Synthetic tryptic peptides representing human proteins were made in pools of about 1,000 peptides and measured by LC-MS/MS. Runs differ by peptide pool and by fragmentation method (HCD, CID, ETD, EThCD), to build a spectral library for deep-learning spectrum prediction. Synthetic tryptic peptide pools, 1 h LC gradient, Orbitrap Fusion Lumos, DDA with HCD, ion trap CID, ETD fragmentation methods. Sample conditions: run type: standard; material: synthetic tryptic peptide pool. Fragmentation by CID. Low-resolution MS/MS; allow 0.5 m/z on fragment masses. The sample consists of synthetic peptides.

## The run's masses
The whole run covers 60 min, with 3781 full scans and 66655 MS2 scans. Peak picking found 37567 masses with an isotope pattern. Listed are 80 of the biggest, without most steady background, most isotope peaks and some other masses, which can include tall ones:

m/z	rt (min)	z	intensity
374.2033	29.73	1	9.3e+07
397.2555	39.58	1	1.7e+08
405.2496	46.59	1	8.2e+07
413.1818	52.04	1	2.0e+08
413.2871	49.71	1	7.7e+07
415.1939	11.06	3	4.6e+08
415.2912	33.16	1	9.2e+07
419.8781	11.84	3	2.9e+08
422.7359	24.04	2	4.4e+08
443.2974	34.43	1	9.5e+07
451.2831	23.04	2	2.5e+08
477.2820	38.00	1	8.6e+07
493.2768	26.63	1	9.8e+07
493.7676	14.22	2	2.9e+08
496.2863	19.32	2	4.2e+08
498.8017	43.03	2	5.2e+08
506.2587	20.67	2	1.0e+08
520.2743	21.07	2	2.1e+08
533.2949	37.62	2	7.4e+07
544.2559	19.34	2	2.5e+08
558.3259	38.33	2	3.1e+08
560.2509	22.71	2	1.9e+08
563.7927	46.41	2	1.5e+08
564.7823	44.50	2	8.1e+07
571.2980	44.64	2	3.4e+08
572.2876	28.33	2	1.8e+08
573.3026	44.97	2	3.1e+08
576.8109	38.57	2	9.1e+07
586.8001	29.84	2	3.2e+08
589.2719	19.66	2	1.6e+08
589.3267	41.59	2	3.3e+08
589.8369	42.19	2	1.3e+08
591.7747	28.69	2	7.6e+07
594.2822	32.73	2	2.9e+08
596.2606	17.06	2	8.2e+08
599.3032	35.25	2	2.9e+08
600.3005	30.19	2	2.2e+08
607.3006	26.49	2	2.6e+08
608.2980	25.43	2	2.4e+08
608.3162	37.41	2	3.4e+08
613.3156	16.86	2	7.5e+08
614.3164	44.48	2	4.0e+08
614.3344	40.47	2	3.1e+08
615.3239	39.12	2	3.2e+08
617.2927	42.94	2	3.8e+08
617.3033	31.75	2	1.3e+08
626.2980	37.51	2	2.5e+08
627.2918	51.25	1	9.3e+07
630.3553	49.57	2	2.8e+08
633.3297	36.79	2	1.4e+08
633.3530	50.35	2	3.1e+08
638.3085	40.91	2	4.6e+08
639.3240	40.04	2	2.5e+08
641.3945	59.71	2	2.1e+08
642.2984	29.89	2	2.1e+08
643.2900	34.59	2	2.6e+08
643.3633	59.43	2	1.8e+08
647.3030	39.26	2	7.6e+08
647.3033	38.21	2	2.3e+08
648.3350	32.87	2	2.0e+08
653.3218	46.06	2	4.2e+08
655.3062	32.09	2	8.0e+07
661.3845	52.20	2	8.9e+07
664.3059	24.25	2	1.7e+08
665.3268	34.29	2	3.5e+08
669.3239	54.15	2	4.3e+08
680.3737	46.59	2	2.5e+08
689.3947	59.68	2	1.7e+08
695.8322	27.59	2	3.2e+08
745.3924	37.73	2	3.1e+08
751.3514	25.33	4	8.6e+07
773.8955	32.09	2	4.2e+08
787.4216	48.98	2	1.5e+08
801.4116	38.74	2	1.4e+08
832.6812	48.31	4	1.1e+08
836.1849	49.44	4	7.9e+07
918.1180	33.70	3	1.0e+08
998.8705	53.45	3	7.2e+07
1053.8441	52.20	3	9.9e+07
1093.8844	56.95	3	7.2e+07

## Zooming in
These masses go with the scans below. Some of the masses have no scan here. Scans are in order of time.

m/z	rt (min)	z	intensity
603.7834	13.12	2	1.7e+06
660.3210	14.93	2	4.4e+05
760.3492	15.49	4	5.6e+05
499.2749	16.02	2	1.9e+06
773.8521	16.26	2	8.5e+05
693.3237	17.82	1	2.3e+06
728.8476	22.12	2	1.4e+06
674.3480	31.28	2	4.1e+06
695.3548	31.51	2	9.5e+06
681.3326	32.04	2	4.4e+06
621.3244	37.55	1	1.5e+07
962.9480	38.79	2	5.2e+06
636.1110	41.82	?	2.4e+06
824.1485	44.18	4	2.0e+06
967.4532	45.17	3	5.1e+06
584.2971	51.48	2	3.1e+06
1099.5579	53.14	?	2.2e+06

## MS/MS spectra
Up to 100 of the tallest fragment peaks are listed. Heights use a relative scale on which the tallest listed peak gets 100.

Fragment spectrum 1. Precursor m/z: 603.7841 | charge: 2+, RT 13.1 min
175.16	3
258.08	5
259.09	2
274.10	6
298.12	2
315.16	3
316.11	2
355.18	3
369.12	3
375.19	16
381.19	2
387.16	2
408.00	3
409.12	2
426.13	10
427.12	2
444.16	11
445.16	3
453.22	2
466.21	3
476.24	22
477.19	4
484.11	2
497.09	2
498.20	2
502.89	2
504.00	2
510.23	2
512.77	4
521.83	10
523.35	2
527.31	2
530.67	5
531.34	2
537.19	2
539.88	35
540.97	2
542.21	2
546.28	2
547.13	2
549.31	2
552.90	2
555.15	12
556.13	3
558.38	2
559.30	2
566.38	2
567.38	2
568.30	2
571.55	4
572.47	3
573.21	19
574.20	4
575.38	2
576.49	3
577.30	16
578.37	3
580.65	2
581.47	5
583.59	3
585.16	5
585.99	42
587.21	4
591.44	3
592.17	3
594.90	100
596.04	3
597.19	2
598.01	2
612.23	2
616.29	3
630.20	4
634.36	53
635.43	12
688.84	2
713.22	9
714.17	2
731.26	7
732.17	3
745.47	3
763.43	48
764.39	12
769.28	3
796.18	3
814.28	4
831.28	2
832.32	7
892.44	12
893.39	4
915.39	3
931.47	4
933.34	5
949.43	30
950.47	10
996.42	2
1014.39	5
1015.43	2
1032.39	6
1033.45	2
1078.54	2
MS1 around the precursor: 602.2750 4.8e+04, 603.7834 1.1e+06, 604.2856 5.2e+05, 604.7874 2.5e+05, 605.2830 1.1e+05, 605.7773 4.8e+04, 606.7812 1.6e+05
Proposed peptide: GAEGEEGTTTVR
Match confidence: 0.99
Marked peaks: y1 175.16, y2 274.10, y3 375.19, y4 476.24, y5 577.30, y6 634.36, y7 763.43, y8 892.44, y9 949.43, y10(2+) 539.88, b3 258.08, b4 315.16, b5 444.16, b6 573.21, b7 630.20, b8 731.26, b9 832.32, b10 933.34, b11 1032.39, y6-H2O 616.29, y9-H2O 931.47, b5-H2O 426.13, b6-H2O 555.15, b7-H2O 612.23, b8-H2O 713.22, b9-H2O 814.28, b10-H2O 915.39, b11-H2O 1014.39, p-H2O(2+) 594.90, b5 iso1 445.16, y4 iso1 477.19, b6-H2O iso1 556.13, b6 iso1 574.20, y5 iso1 578.37, y6 iso1 635.43, b8-H2O iso1 714.17, b8 iso1 732.17, y7 iso1 764.39, y8 iso1 893.39, y9 iso1 950.47, b11-H2O iso1 1015.43, b11 iso1 1033.45

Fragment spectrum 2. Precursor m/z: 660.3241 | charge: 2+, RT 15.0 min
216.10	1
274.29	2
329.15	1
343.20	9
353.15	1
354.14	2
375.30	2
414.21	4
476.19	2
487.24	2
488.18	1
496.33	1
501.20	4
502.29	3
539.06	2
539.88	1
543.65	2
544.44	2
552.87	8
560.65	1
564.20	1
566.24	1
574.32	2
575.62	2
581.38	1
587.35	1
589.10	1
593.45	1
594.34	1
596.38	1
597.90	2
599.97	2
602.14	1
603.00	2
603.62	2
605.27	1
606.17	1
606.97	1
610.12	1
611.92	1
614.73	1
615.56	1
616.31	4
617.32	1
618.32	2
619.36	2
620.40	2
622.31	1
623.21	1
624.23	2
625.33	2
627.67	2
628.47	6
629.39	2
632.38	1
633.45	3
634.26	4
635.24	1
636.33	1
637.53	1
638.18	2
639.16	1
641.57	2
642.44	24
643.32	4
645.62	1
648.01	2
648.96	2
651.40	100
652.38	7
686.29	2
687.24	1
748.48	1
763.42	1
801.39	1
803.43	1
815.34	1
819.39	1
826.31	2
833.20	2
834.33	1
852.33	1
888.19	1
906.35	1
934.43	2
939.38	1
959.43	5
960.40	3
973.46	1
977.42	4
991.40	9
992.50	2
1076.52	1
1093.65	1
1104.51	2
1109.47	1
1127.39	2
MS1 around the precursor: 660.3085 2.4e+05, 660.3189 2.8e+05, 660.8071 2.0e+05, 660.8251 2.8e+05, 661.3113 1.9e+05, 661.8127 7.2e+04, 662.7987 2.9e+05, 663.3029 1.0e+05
Proposed peptide: NTLGTM[+15.9949]GQSAPAR
Match confidence: 0.99
Marked peaks: y3 343.20, y4 414.21, y5 501.20, y10 991.40, y11(2+) 552.87, b6 634.26, b10 977.42, b6-H2O 616.31, b10-H2O 959.43, p-H2O(2+) 651.40, b6-H2O iso1 617.32, b6 iso1 635.24, y10 iso1 992.50

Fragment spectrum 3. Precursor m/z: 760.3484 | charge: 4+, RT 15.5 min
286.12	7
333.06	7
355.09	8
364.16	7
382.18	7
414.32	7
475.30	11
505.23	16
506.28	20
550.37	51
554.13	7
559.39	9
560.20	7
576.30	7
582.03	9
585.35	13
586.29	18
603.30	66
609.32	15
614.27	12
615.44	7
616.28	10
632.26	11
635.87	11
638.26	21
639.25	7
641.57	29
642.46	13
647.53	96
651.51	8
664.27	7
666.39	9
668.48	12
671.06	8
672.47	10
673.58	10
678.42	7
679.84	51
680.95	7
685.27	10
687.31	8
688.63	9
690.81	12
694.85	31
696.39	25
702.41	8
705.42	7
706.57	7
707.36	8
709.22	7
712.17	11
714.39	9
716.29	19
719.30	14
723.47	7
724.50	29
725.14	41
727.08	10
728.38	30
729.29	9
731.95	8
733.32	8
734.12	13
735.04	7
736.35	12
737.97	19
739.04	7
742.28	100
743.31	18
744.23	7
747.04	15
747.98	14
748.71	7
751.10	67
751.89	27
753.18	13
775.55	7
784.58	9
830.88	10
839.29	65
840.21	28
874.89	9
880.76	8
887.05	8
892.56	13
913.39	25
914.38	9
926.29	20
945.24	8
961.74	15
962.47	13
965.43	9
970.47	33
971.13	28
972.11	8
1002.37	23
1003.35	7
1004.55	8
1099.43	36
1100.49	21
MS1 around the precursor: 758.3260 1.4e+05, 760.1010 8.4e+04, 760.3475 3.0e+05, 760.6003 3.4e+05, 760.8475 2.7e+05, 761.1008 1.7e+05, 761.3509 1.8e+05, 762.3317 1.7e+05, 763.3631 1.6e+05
Proposed peptide: YVHSSLHRHIISHSGNNPYGC[+57.0215]EEC[+57.0215]GK
Match confidence: 0.99
Marked peaks: y3 364.16, y7 839.29, y8 1002.37, y9 1099.43, y9(2+) 550.37, y11(2+) 664.27, y13(2+) 736.35, b6 687.31, b9(2+) 559.39, b11(2+) 672.47, b13(2+) 784.58, b16(2+) 913.39, b17(2+) 970.47, b17(3+) 647.53, b18(3+) 679.84, b3-H2O 382.18, y17(2+) or b17-H2O(2+) 961.74, y7 iso1 840.21, y8 iso1 1003.35, y9 iso1 1100.49

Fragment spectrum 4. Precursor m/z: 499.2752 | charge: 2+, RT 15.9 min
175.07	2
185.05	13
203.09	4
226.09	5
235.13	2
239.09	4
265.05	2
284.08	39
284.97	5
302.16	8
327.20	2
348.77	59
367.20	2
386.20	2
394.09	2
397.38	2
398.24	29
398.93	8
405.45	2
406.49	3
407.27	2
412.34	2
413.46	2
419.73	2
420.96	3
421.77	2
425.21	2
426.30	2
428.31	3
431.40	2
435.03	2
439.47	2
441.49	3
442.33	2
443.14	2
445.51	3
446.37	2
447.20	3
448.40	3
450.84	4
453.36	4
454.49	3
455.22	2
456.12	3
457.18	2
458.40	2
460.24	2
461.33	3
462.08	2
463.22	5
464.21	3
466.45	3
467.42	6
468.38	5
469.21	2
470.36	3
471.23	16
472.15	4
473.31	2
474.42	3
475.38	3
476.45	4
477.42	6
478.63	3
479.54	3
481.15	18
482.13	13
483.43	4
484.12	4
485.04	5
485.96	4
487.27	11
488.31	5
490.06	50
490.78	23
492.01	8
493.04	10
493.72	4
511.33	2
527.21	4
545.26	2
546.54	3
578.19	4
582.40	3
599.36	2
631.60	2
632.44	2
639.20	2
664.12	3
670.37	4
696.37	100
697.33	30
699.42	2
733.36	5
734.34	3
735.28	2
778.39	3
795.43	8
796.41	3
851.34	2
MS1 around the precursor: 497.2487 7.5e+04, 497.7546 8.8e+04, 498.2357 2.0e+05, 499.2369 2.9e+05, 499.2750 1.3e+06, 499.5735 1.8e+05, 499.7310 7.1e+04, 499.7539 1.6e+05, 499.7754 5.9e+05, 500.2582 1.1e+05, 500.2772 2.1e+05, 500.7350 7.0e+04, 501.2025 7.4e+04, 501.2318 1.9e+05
Proposed peptide: TTVPQPQAR
Match confidence: 0.99
Marked peaks: y4 471.23, y6 696.37, y6(2+) 348.77, y7 795.43, y7(2+) 398.24, b2 203.09, b3 302.16, b5 527.21, y7-NH3 778.39, b2-H2O 185.05, b3-H2O 284.08, p-H2O(2+) 490.06, y4 iso1 472.15, y6 iso1 697.33, y7 iso1 796.41

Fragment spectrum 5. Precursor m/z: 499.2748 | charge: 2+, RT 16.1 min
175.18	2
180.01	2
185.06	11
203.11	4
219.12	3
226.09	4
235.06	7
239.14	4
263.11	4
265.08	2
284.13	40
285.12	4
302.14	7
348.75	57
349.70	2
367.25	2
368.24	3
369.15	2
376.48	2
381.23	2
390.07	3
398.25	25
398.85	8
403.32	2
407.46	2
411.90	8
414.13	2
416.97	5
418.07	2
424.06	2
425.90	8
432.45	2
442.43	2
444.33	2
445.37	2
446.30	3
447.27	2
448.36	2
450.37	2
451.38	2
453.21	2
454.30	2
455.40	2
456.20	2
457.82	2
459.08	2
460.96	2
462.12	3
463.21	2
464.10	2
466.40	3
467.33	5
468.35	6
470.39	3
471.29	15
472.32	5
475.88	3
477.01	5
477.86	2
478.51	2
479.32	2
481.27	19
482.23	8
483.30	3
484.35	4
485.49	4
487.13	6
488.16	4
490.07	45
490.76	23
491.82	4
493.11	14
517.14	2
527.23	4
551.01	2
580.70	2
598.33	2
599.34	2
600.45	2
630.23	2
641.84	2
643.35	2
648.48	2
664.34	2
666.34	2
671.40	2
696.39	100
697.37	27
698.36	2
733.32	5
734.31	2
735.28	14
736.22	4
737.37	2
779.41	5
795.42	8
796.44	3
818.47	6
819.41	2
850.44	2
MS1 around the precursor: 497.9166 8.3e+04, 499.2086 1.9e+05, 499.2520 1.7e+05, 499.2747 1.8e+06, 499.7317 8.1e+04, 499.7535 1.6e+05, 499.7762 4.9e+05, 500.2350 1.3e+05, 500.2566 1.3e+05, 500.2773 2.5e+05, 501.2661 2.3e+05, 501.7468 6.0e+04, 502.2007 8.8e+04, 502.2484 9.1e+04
Same precursor as scan 4 and at about the same time. The peaks in common include scan 4's b2, b3, b5, y4, y6, y6(2+), y7 and y7(2+).
Proposed peptide: TTVPQPQAR
Match confidence: 0.99
Marked peaks: y4 471.29, y6 696.39, y6(2+) 348.75, y7 795.42, y7(2+) 398.25, b2 203.11, b3 302.14, b5 527.23, b2-H2O 185.06, b3-H2O 284.13, b7-NH3 735.28, p-H2O(2+) 490.07, y4 iso1 472.32, y6 iso1 697.37, b7-NH3 iso1 736.22, y7 iso1 796.44

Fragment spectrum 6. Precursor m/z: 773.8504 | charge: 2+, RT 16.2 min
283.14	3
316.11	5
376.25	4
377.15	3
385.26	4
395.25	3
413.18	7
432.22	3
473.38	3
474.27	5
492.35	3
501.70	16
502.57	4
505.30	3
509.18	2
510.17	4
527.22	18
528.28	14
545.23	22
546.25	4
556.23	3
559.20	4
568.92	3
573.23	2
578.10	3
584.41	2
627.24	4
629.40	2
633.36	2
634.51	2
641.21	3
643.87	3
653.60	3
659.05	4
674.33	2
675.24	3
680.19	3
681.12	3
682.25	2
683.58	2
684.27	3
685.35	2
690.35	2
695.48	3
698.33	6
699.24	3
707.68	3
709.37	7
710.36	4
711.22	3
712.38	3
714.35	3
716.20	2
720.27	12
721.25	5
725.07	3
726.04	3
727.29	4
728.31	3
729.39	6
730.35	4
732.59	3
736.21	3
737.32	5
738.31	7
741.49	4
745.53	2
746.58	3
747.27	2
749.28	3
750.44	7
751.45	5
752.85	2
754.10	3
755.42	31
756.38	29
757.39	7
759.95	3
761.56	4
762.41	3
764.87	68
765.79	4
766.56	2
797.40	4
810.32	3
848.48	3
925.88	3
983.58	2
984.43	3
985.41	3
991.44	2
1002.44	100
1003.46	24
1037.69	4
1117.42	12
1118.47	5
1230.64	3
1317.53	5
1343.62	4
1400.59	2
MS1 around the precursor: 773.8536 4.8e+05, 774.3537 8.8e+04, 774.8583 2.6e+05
Proposed peptide: QTSLDPGQSQEGDGK
Match confidence: 0.99
Marked peaks: y4 376.25, y5 505.30, y6 633.36, y7 720.27, y10 1002.44, y10(2+) 501.70, y11 1117.42, y13 1317.53, b5 545.23, b13 1343.62, y10-H2O 984.43, b4-NH3 413.18, b5-H2O 527.22, b8-NH3 810.32, p-H2O(2+) 764.87, b5 iso1 546.25, y7 iso1 721.25, y10 iso1 1003.46, y11 iso1 1118.47

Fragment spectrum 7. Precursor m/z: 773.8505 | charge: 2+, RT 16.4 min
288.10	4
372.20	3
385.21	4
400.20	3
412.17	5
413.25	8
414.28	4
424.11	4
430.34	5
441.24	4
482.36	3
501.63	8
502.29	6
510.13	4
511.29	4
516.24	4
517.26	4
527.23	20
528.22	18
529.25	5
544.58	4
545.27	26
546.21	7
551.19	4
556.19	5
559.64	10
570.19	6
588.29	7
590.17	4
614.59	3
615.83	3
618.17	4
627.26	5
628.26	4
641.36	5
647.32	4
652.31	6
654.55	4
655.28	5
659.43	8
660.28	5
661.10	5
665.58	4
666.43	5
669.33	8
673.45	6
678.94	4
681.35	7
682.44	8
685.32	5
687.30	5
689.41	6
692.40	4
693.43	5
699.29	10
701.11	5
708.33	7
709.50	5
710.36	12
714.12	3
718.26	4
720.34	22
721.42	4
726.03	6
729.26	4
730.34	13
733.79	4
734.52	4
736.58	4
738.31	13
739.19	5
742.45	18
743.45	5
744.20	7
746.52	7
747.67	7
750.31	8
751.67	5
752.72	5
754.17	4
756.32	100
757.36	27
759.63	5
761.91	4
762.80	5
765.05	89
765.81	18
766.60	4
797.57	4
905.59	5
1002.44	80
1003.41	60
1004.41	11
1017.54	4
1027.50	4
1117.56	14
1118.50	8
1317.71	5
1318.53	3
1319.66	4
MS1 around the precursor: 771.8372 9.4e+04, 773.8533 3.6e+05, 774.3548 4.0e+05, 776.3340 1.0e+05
The same precursor as scan 6 and at about the same time. Recurring here: that scan's b5, y7, y10 and y11.
Proposed peptide: QTSLDPGQSQEGDGK
Match confidence: 0.99
Marked peaks: y7 720.34, y10 1002.44, y11 1117.56, y11(2+) 559.64, y13(2+) 659.43, b4 430.34, b5 545.27, b7 699.29, b4-H2O 412.17, b4-NH3 413.25, b5-H2O 527.23, b7-H2O 681.35, a5 517.26, p-H2O(2+) 765.05, b5 iso1 546.21, y7 iso1 721.42, y10 iso1 1003.41, y11 iso1 1118.50

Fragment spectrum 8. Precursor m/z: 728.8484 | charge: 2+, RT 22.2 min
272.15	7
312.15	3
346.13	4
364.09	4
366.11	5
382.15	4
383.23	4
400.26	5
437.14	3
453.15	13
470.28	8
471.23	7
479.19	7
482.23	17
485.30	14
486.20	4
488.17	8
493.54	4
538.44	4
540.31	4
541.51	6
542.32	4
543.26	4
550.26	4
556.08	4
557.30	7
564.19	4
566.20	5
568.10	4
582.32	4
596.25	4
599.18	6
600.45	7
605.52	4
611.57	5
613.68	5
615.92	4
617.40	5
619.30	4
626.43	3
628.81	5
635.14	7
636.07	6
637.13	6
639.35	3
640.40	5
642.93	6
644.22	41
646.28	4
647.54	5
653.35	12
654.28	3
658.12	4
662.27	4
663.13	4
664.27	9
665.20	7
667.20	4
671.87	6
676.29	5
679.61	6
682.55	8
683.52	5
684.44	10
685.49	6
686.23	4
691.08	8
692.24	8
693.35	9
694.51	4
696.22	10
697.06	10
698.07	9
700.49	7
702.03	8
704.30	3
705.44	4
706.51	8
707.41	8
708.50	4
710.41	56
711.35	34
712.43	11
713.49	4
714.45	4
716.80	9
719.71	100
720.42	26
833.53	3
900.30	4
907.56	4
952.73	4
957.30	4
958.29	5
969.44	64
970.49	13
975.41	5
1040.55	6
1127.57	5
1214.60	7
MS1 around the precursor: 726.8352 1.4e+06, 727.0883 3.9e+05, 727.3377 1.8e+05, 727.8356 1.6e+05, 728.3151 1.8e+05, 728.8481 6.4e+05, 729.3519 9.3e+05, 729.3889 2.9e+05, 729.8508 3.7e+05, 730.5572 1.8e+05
Proposed peptide: QNSSAPC[+57.0215]TEPLPR
Match confidence: 0.99
Marked peaks: y2 272.15, y4 482.23, y8 969.44, y8(2+) 485.30, y9 1040.55, y10 1127.57, y11 1214.60, b5 488.17, b9 975.41, b3-H2O 312.15, b4-NH3 400.26, b5-H2O 470.28, b9-H2O 957.30, b9-NH3 958.29, p-H2O(2+) 719.71, y8 iso1 970.49

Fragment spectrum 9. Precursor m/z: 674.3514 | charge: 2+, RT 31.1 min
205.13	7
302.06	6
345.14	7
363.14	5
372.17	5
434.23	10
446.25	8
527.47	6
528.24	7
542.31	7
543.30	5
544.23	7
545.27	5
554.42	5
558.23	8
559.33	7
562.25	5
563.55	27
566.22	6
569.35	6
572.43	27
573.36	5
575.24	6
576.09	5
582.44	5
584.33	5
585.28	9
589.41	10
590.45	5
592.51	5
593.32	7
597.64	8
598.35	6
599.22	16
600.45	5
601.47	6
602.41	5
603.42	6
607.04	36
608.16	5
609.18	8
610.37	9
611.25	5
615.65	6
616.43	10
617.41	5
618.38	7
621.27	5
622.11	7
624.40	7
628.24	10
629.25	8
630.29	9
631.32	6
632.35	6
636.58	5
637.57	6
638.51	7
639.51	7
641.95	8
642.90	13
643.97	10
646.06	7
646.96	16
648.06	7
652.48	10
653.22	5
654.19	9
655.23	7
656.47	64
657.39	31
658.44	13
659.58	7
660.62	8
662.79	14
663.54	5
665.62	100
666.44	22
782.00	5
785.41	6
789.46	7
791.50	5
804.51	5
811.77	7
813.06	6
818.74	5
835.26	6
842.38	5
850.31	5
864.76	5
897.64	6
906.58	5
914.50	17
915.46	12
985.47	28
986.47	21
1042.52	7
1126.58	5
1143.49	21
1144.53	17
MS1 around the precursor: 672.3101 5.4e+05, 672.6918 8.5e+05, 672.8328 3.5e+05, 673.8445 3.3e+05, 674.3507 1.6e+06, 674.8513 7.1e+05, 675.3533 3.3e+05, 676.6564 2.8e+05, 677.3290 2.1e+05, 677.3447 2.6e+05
Proposed peptide: ASVYAAHTLAGTSV
Match confidence: 0.99
Marked peaks: y2 205.13, y4 363.14, y5 434.23, y8 785.41, b9 914.50, b10 985.47, b11 1042.52, b12 1143.49, b12(2+) 572.43, y4-H2O 345.14, b13-H2O(2+) 607.04, p-H2O(2+) 665.62, b9 iso1 915.46, b10 iso1 986.47, b12 iso1 1144.53

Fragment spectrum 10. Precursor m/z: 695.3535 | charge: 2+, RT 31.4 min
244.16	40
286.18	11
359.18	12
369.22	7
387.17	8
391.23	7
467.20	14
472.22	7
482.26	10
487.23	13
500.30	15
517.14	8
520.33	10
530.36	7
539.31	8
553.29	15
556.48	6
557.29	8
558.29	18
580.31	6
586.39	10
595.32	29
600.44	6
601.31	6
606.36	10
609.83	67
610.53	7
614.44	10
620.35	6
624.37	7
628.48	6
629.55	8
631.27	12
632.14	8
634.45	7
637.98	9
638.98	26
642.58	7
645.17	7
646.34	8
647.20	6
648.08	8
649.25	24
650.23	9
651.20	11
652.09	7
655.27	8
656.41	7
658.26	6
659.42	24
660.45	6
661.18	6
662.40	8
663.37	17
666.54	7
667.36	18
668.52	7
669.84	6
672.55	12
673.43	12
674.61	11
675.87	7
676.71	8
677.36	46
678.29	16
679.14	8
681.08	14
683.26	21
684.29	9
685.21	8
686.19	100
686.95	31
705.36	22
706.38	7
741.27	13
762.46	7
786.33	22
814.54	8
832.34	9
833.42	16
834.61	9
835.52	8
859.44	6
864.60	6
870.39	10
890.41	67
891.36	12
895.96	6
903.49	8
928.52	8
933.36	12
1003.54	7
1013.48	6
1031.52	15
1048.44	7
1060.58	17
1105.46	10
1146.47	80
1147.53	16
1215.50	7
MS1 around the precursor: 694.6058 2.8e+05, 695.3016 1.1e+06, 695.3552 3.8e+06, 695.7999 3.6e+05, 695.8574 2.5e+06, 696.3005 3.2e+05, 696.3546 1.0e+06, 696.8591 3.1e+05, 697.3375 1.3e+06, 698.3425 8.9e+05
Proposed peptide: ISEGLGQFAQDPK
Match confidence: 0.99
Marked peaks: y2 244.16, y3 359.18, y4 487.23, y5 558.29, y6 705.36, y7 833.42, y8 890.41, y10 1060.58, y11(2+) 595.32, y12(2+) 638.98, b4 387.17, b5 500.30, b6 557.29, b8 832.34, b9 903.49, b10 1031.52, b11 1146.47, b4-H2O 369.22, b5-H2O 482.26, b6-H2O 539.31, b7-H2O 667.36, b8-H2O 814.54, b10-H2O 1013.48, a5 472.22, p-H2O(2+) 686.19, b7-H2O iso1 668.52, y6 iso1 706.38, y7 iso1 834.61, y8 iso1 891.36, b11 iso1 1147.53

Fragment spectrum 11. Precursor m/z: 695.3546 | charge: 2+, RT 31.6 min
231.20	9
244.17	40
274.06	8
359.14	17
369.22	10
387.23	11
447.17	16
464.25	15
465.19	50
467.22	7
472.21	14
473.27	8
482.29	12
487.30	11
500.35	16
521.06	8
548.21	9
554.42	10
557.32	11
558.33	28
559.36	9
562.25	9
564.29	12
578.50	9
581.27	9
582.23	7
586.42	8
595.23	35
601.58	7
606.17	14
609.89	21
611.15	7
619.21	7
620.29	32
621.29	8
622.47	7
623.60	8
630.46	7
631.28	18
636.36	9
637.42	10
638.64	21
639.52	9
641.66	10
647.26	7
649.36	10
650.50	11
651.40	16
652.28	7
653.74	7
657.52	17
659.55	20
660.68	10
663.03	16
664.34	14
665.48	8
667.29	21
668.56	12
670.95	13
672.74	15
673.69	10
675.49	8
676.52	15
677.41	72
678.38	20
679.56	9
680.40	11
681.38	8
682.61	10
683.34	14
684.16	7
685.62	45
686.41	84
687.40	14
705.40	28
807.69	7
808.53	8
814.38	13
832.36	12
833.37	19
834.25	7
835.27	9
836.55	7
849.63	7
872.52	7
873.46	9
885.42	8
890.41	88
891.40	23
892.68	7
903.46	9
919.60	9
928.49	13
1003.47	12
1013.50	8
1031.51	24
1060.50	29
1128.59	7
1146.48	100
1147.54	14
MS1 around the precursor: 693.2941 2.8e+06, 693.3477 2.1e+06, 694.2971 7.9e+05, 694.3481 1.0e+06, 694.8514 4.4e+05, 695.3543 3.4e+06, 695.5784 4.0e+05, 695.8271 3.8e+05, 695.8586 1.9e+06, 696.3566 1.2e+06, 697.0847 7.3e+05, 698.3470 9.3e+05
The same precursor as scan 10 and at about the same time. The peaks in common include scan 10's y3, y4, y5, y6, y7, y8, y10 and y11(2+).
Proposed peptide: ISEGLGQFAQDPK
Match confidence: 0.99
Marked peaks: y2 244.17, y3 359.14, y4 487.30, y5 558.33, y6 705.40, y7 833.37, y8 890.41, y9 1003.47, y10 1060.50, y11(2+) 595.23, b4 387.23, b5 500.35, b6 557.32, b8 832.36, b9 903.46, b10 1031.51, b11 1146.48, y8-H2O 872.52, b4-H2O 369.22, b5-H2O 482.29, b7-H2O 667.29, b8-H2O 814.38, b9-H2O 885.42, b10-H2O 1013.50, b11-H2O 1128.59, a5 472.21, p-H2O(2+) 686.41, y5 iso1 559.36, y7 iso1 834.25, y8 iso1 891.40, b11 iso1 1147.54

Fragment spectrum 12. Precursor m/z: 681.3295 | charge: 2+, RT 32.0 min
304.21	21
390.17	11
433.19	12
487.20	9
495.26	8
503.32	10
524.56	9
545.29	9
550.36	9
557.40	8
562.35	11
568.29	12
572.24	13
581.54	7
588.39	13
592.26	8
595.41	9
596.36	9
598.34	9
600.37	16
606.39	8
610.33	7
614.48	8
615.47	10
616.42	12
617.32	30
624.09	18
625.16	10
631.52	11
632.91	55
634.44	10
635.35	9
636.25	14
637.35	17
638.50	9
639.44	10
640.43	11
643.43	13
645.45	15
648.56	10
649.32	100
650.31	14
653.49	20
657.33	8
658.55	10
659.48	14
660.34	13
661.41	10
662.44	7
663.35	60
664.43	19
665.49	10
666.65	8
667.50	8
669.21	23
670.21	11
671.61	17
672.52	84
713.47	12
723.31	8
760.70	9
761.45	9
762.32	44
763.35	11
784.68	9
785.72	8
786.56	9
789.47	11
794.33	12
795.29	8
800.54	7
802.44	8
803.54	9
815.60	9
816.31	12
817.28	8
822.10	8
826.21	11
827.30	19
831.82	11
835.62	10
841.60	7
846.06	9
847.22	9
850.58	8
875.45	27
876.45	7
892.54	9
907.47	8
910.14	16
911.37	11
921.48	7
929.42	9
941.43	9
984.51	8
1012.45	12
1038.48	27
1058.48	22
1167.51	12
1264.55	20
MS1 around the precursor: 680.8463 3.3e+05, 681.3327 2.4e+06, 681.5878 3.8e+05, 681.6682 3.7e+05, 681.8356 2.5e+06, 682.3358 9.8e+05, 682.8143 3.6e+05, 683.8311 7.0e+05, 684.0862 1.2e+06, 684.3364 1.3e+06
Proposed peptide: PPEYLLSEEER
Match confidence: 0.90
Marked peaks: y2 304.21, y3 433.19, y4 562.35, y5 649.32, y6 762.32, y7 875.45, y8 1038.48, y9 1167.51, y10 1264.55, y10(2+) 632.91, b4 487.20, b5 600.37, b6 713.47, b7 800.54, b8 929.42, b9 1058.48, p-H2O(2+) 672.52, y5 iso1 650.31, y6 iso1 763.35, y7 iso1 876.45

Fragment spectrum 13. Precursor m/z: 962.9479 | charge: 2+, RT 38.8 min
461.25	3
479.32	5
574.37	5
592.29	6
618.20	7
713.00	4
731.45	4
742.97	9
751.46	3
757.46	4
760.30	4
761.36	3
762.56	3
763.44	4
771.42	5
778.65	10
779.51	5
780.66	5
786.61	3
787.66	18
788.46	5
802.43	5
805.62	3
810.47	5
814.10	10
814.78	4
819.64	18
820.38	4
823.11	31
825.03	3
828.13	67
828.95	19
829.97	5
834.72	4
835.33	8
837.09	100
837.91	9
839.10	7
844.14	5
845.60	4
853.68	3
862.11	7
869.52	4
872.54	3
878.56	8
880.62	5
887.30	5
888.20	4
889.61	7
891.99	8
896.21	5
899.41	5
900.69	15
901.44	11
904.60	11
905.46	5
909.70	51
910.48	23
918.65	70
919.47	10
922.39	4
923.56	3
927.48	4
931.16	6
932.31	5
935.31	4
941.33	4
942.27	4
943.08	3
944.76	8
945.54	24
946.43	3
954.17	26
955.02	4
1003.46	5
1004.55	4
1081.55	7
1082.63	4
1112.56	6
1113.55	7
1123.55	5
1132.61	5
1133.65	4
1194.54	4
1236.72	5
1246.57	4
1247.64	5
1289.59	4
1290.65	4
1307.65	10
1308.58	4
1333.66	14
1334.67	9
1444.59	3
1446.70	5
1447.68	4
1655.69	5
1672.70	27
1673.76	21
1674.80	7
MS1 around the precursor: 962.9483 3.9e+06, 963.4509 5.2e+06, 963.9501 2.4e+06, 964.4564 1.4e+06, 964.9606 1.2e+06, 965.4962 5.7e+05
Proposed peptide: TFTELSNENSALHEVYA
Match confidence: 0.99
Marked peaks: y5 618.20, y6 731.45, y7 802.43, y8 889.61, y9 1003.46, y10 1132.61, y11 1246.57, y12 1333.66, y13 1446.70, b4 479.32, b5 592.29, b8 922.39, b10 1123.55, b11 1194.54, b12 1307.65, b13 1444.59, b14(2+) 787.66, b15 1672.70, b15(2+) 837.09, b16(2+) 918.65, b4-H2O 461.25, b5-H2O 574.37, b8-H2O 904.60, b12-H2O 1289.59, b12-NH3 1290.65, b15-NH3 1655.69, b15-H2O(2+) 828.13, b16-H2O(2+) 909.70, p-H2O(2+) 954.17, y10 iso1 1133.65, b12 iso1 1308.58, y12 iso1 1334.67, y13 iso1 1447.68, b15 iso1 1673.76

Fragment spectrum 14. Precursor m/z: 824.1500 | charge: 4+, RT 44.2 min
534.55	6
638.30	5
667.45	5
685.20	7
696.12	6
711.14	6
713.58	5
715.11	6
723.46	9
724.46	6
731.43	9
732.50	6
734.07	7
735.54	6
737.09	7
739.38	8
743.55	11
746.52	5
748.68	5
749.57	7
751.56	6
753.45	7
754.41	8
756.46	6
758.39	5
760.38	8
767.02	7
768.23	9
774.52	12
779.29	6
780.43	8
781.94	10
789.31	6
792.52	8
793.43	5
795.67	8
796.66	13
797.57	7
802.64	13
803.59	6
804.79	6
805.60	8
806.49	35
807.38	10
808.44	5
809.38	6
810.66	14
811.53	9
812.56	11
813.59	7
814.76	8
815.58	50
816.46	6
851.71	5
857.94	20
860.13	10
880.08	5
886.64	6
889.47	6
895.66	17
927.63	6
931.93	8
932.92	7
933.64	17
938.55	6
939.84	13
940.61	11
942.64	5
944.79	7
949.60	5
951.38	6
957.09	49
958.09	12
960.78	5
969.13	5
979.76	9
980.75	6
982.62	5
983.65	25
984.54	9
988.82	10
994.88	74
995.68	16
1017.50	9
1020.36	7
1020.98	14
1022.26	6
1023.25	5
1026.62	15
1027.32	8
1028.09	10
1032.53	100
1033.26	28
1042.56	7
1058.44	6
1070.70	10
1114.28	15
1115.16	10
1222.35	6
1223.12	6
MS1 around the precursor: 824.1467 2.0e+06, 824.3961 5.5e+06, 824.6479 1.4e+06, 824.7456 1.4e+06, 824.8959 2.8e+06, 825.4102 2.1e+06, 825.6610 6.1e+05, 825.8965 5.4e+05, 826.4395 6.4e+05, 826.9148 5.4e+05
Proposed peptide: AQILALLKSESSSSC[+57.0215]EELNSEMTEHFPQK
Match confidence: 0.99
Marked peaks: y8 1017.50, y14(2+) 860.13, y15(2+) 939.84, y16(2+) 983.65, y17(2+) 1027.32, y18(2+) 1070.70, y19(2+) 1114.28, y22(3+) 857.94, y23(3+) 895.66, y25(3+) 957.09, y26(3+) 994.88, y27(3+) 1032.53, b7 723.46, b9 938.55

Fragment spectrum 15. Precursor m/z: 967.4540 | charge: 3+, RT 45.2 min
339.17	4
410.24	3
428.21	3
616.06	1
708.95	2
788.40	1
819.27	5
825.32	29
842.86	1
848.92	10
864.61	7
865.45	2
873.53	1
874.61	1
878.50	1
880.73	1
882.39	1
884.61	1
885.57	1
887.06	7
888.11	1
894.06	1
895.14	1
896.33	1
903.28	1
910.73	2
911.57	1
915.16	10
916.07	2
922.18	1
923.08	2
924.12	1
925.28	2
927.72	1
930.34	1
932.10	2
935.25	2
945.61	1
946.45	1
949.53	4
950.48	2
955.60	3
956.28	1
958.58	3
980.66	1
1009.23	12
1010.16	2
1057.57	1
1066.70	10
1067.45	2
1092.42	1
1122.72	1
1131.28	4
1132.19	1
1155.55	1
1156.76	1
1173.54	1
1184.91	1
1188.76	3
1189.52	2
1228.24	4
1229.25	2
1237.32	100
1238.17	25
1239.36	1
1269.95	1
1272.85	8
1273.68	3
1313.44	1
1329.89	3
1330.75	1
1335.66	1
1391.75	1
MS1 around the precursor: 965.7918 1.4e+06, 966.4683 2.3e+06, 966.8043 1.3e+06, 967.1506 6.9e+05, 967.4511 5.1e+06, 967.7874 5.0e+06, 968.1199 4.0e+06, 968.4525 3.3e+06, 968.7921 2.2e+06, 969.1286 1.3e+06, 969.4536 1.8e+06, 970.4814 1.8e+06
Proposed peptide: ELNAPDEDGMTPTLWAAYHGNLESLR
Match confidence: 0.99
Marked peaks: y15(2+) 864.61, y16(2+) 915.16, y18(2+) 1009.23, y19(2+) 1066.70, y20(2+) 1131.28, y21(2+) 1188.76, y22(2+) 1237.32, y22(3+) 825.32, y23(2+) 1272.85, y23(3+) 848.92, y24(2+) 1329.89, y24(3+) 887.06, b4 428.21, y22-H2O(2+) 1228.24, b3-H2O 339.17, b4-H2O 410.24

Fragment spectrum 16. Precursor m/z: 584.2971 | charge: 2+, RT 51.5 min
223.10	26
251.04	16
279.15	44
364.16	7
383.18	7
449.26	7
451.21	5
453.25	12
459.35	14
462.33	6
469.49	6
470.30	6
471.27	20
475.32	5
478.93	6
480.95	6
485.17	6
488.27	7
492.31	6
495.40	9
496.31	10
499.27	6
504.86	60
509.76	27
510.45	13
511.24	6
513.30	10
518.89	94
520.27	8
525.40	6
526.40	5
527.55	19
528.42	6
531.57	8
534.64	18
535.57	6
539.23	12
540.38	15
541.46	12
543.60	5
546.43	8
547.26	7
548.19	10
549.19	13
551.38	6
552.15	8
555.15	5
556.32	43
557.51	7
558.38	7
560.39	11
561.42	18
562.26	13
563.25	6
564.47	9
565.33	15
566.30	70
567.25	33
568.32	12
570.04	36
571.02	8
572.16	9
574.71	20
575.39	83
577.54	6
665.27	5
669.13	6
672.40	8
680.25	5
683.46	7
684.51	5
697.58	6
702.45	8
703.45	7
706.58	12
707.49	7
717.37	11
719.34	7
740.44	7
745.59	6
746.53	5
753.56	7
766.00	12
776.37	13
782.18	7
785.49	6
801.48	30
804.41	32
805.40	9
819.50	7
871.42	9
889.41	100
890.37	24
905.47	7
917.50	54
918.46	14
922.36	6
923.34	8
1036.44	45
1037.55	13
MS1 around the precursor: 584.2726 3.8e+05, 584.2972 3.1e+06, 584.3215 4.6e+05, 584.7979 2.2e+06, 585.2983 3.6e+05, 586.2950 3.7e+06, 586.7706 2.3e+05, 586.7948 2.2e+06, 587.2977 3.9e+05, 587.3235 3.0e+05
Proposed peptide: SYLSHMGLFL
Match confidence: 0.99
Marked peaks: y2 279.15, y4 449.26, y6 717.37, y7 804.41, y8 917.50, y8(2+) 459.35, b2 251.04, b3 364.16, b4 451.21, b6 719.34, b7 776.37, b8 889.41, b9 1036.44, b9(2+) 518.89, b8-H2O 871.42, a2 223.10, p-H2O(2+) 575.39, y7 iso1 805.40, b8 iso1 890.37, y8 iso1 918.46, b9 iso1 1037.55

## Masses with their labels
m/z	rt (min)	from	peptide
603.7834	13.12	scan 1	GAEGEEGTTTVR
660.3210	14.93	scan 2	NTLGTM[+15.9949]GQSAPAR
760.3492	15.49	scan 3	YVHSSLHRHIISHSGNNPYGC[+57.0215]EEC[+57.0215]GK
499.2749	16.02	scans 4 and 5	TTVPQPQAR
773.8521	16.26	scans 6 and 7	QTSLDPGQSQEGDGK
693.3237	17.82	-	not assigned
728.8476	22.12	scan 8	QNSSAPC[+57.0215]TEPLPR
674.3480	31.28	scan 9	ASVYAAHTLAGTSV
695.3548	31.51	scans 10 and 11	ISEGLGQFAQDPK
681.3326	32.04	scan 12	PPEYLLSEEER
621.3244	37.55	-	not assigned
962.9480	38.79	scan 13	TFTELSNENSALHEVYA
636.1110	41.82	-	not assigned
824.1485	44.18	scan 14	AQILALLKSESSSSC[+57.0215]EELNSEMTEHFPQK
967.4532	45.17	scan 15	ELNAPDEDGMTPTLWAAYHGNLESLR
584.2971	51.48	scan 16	SYLSHMGLFL
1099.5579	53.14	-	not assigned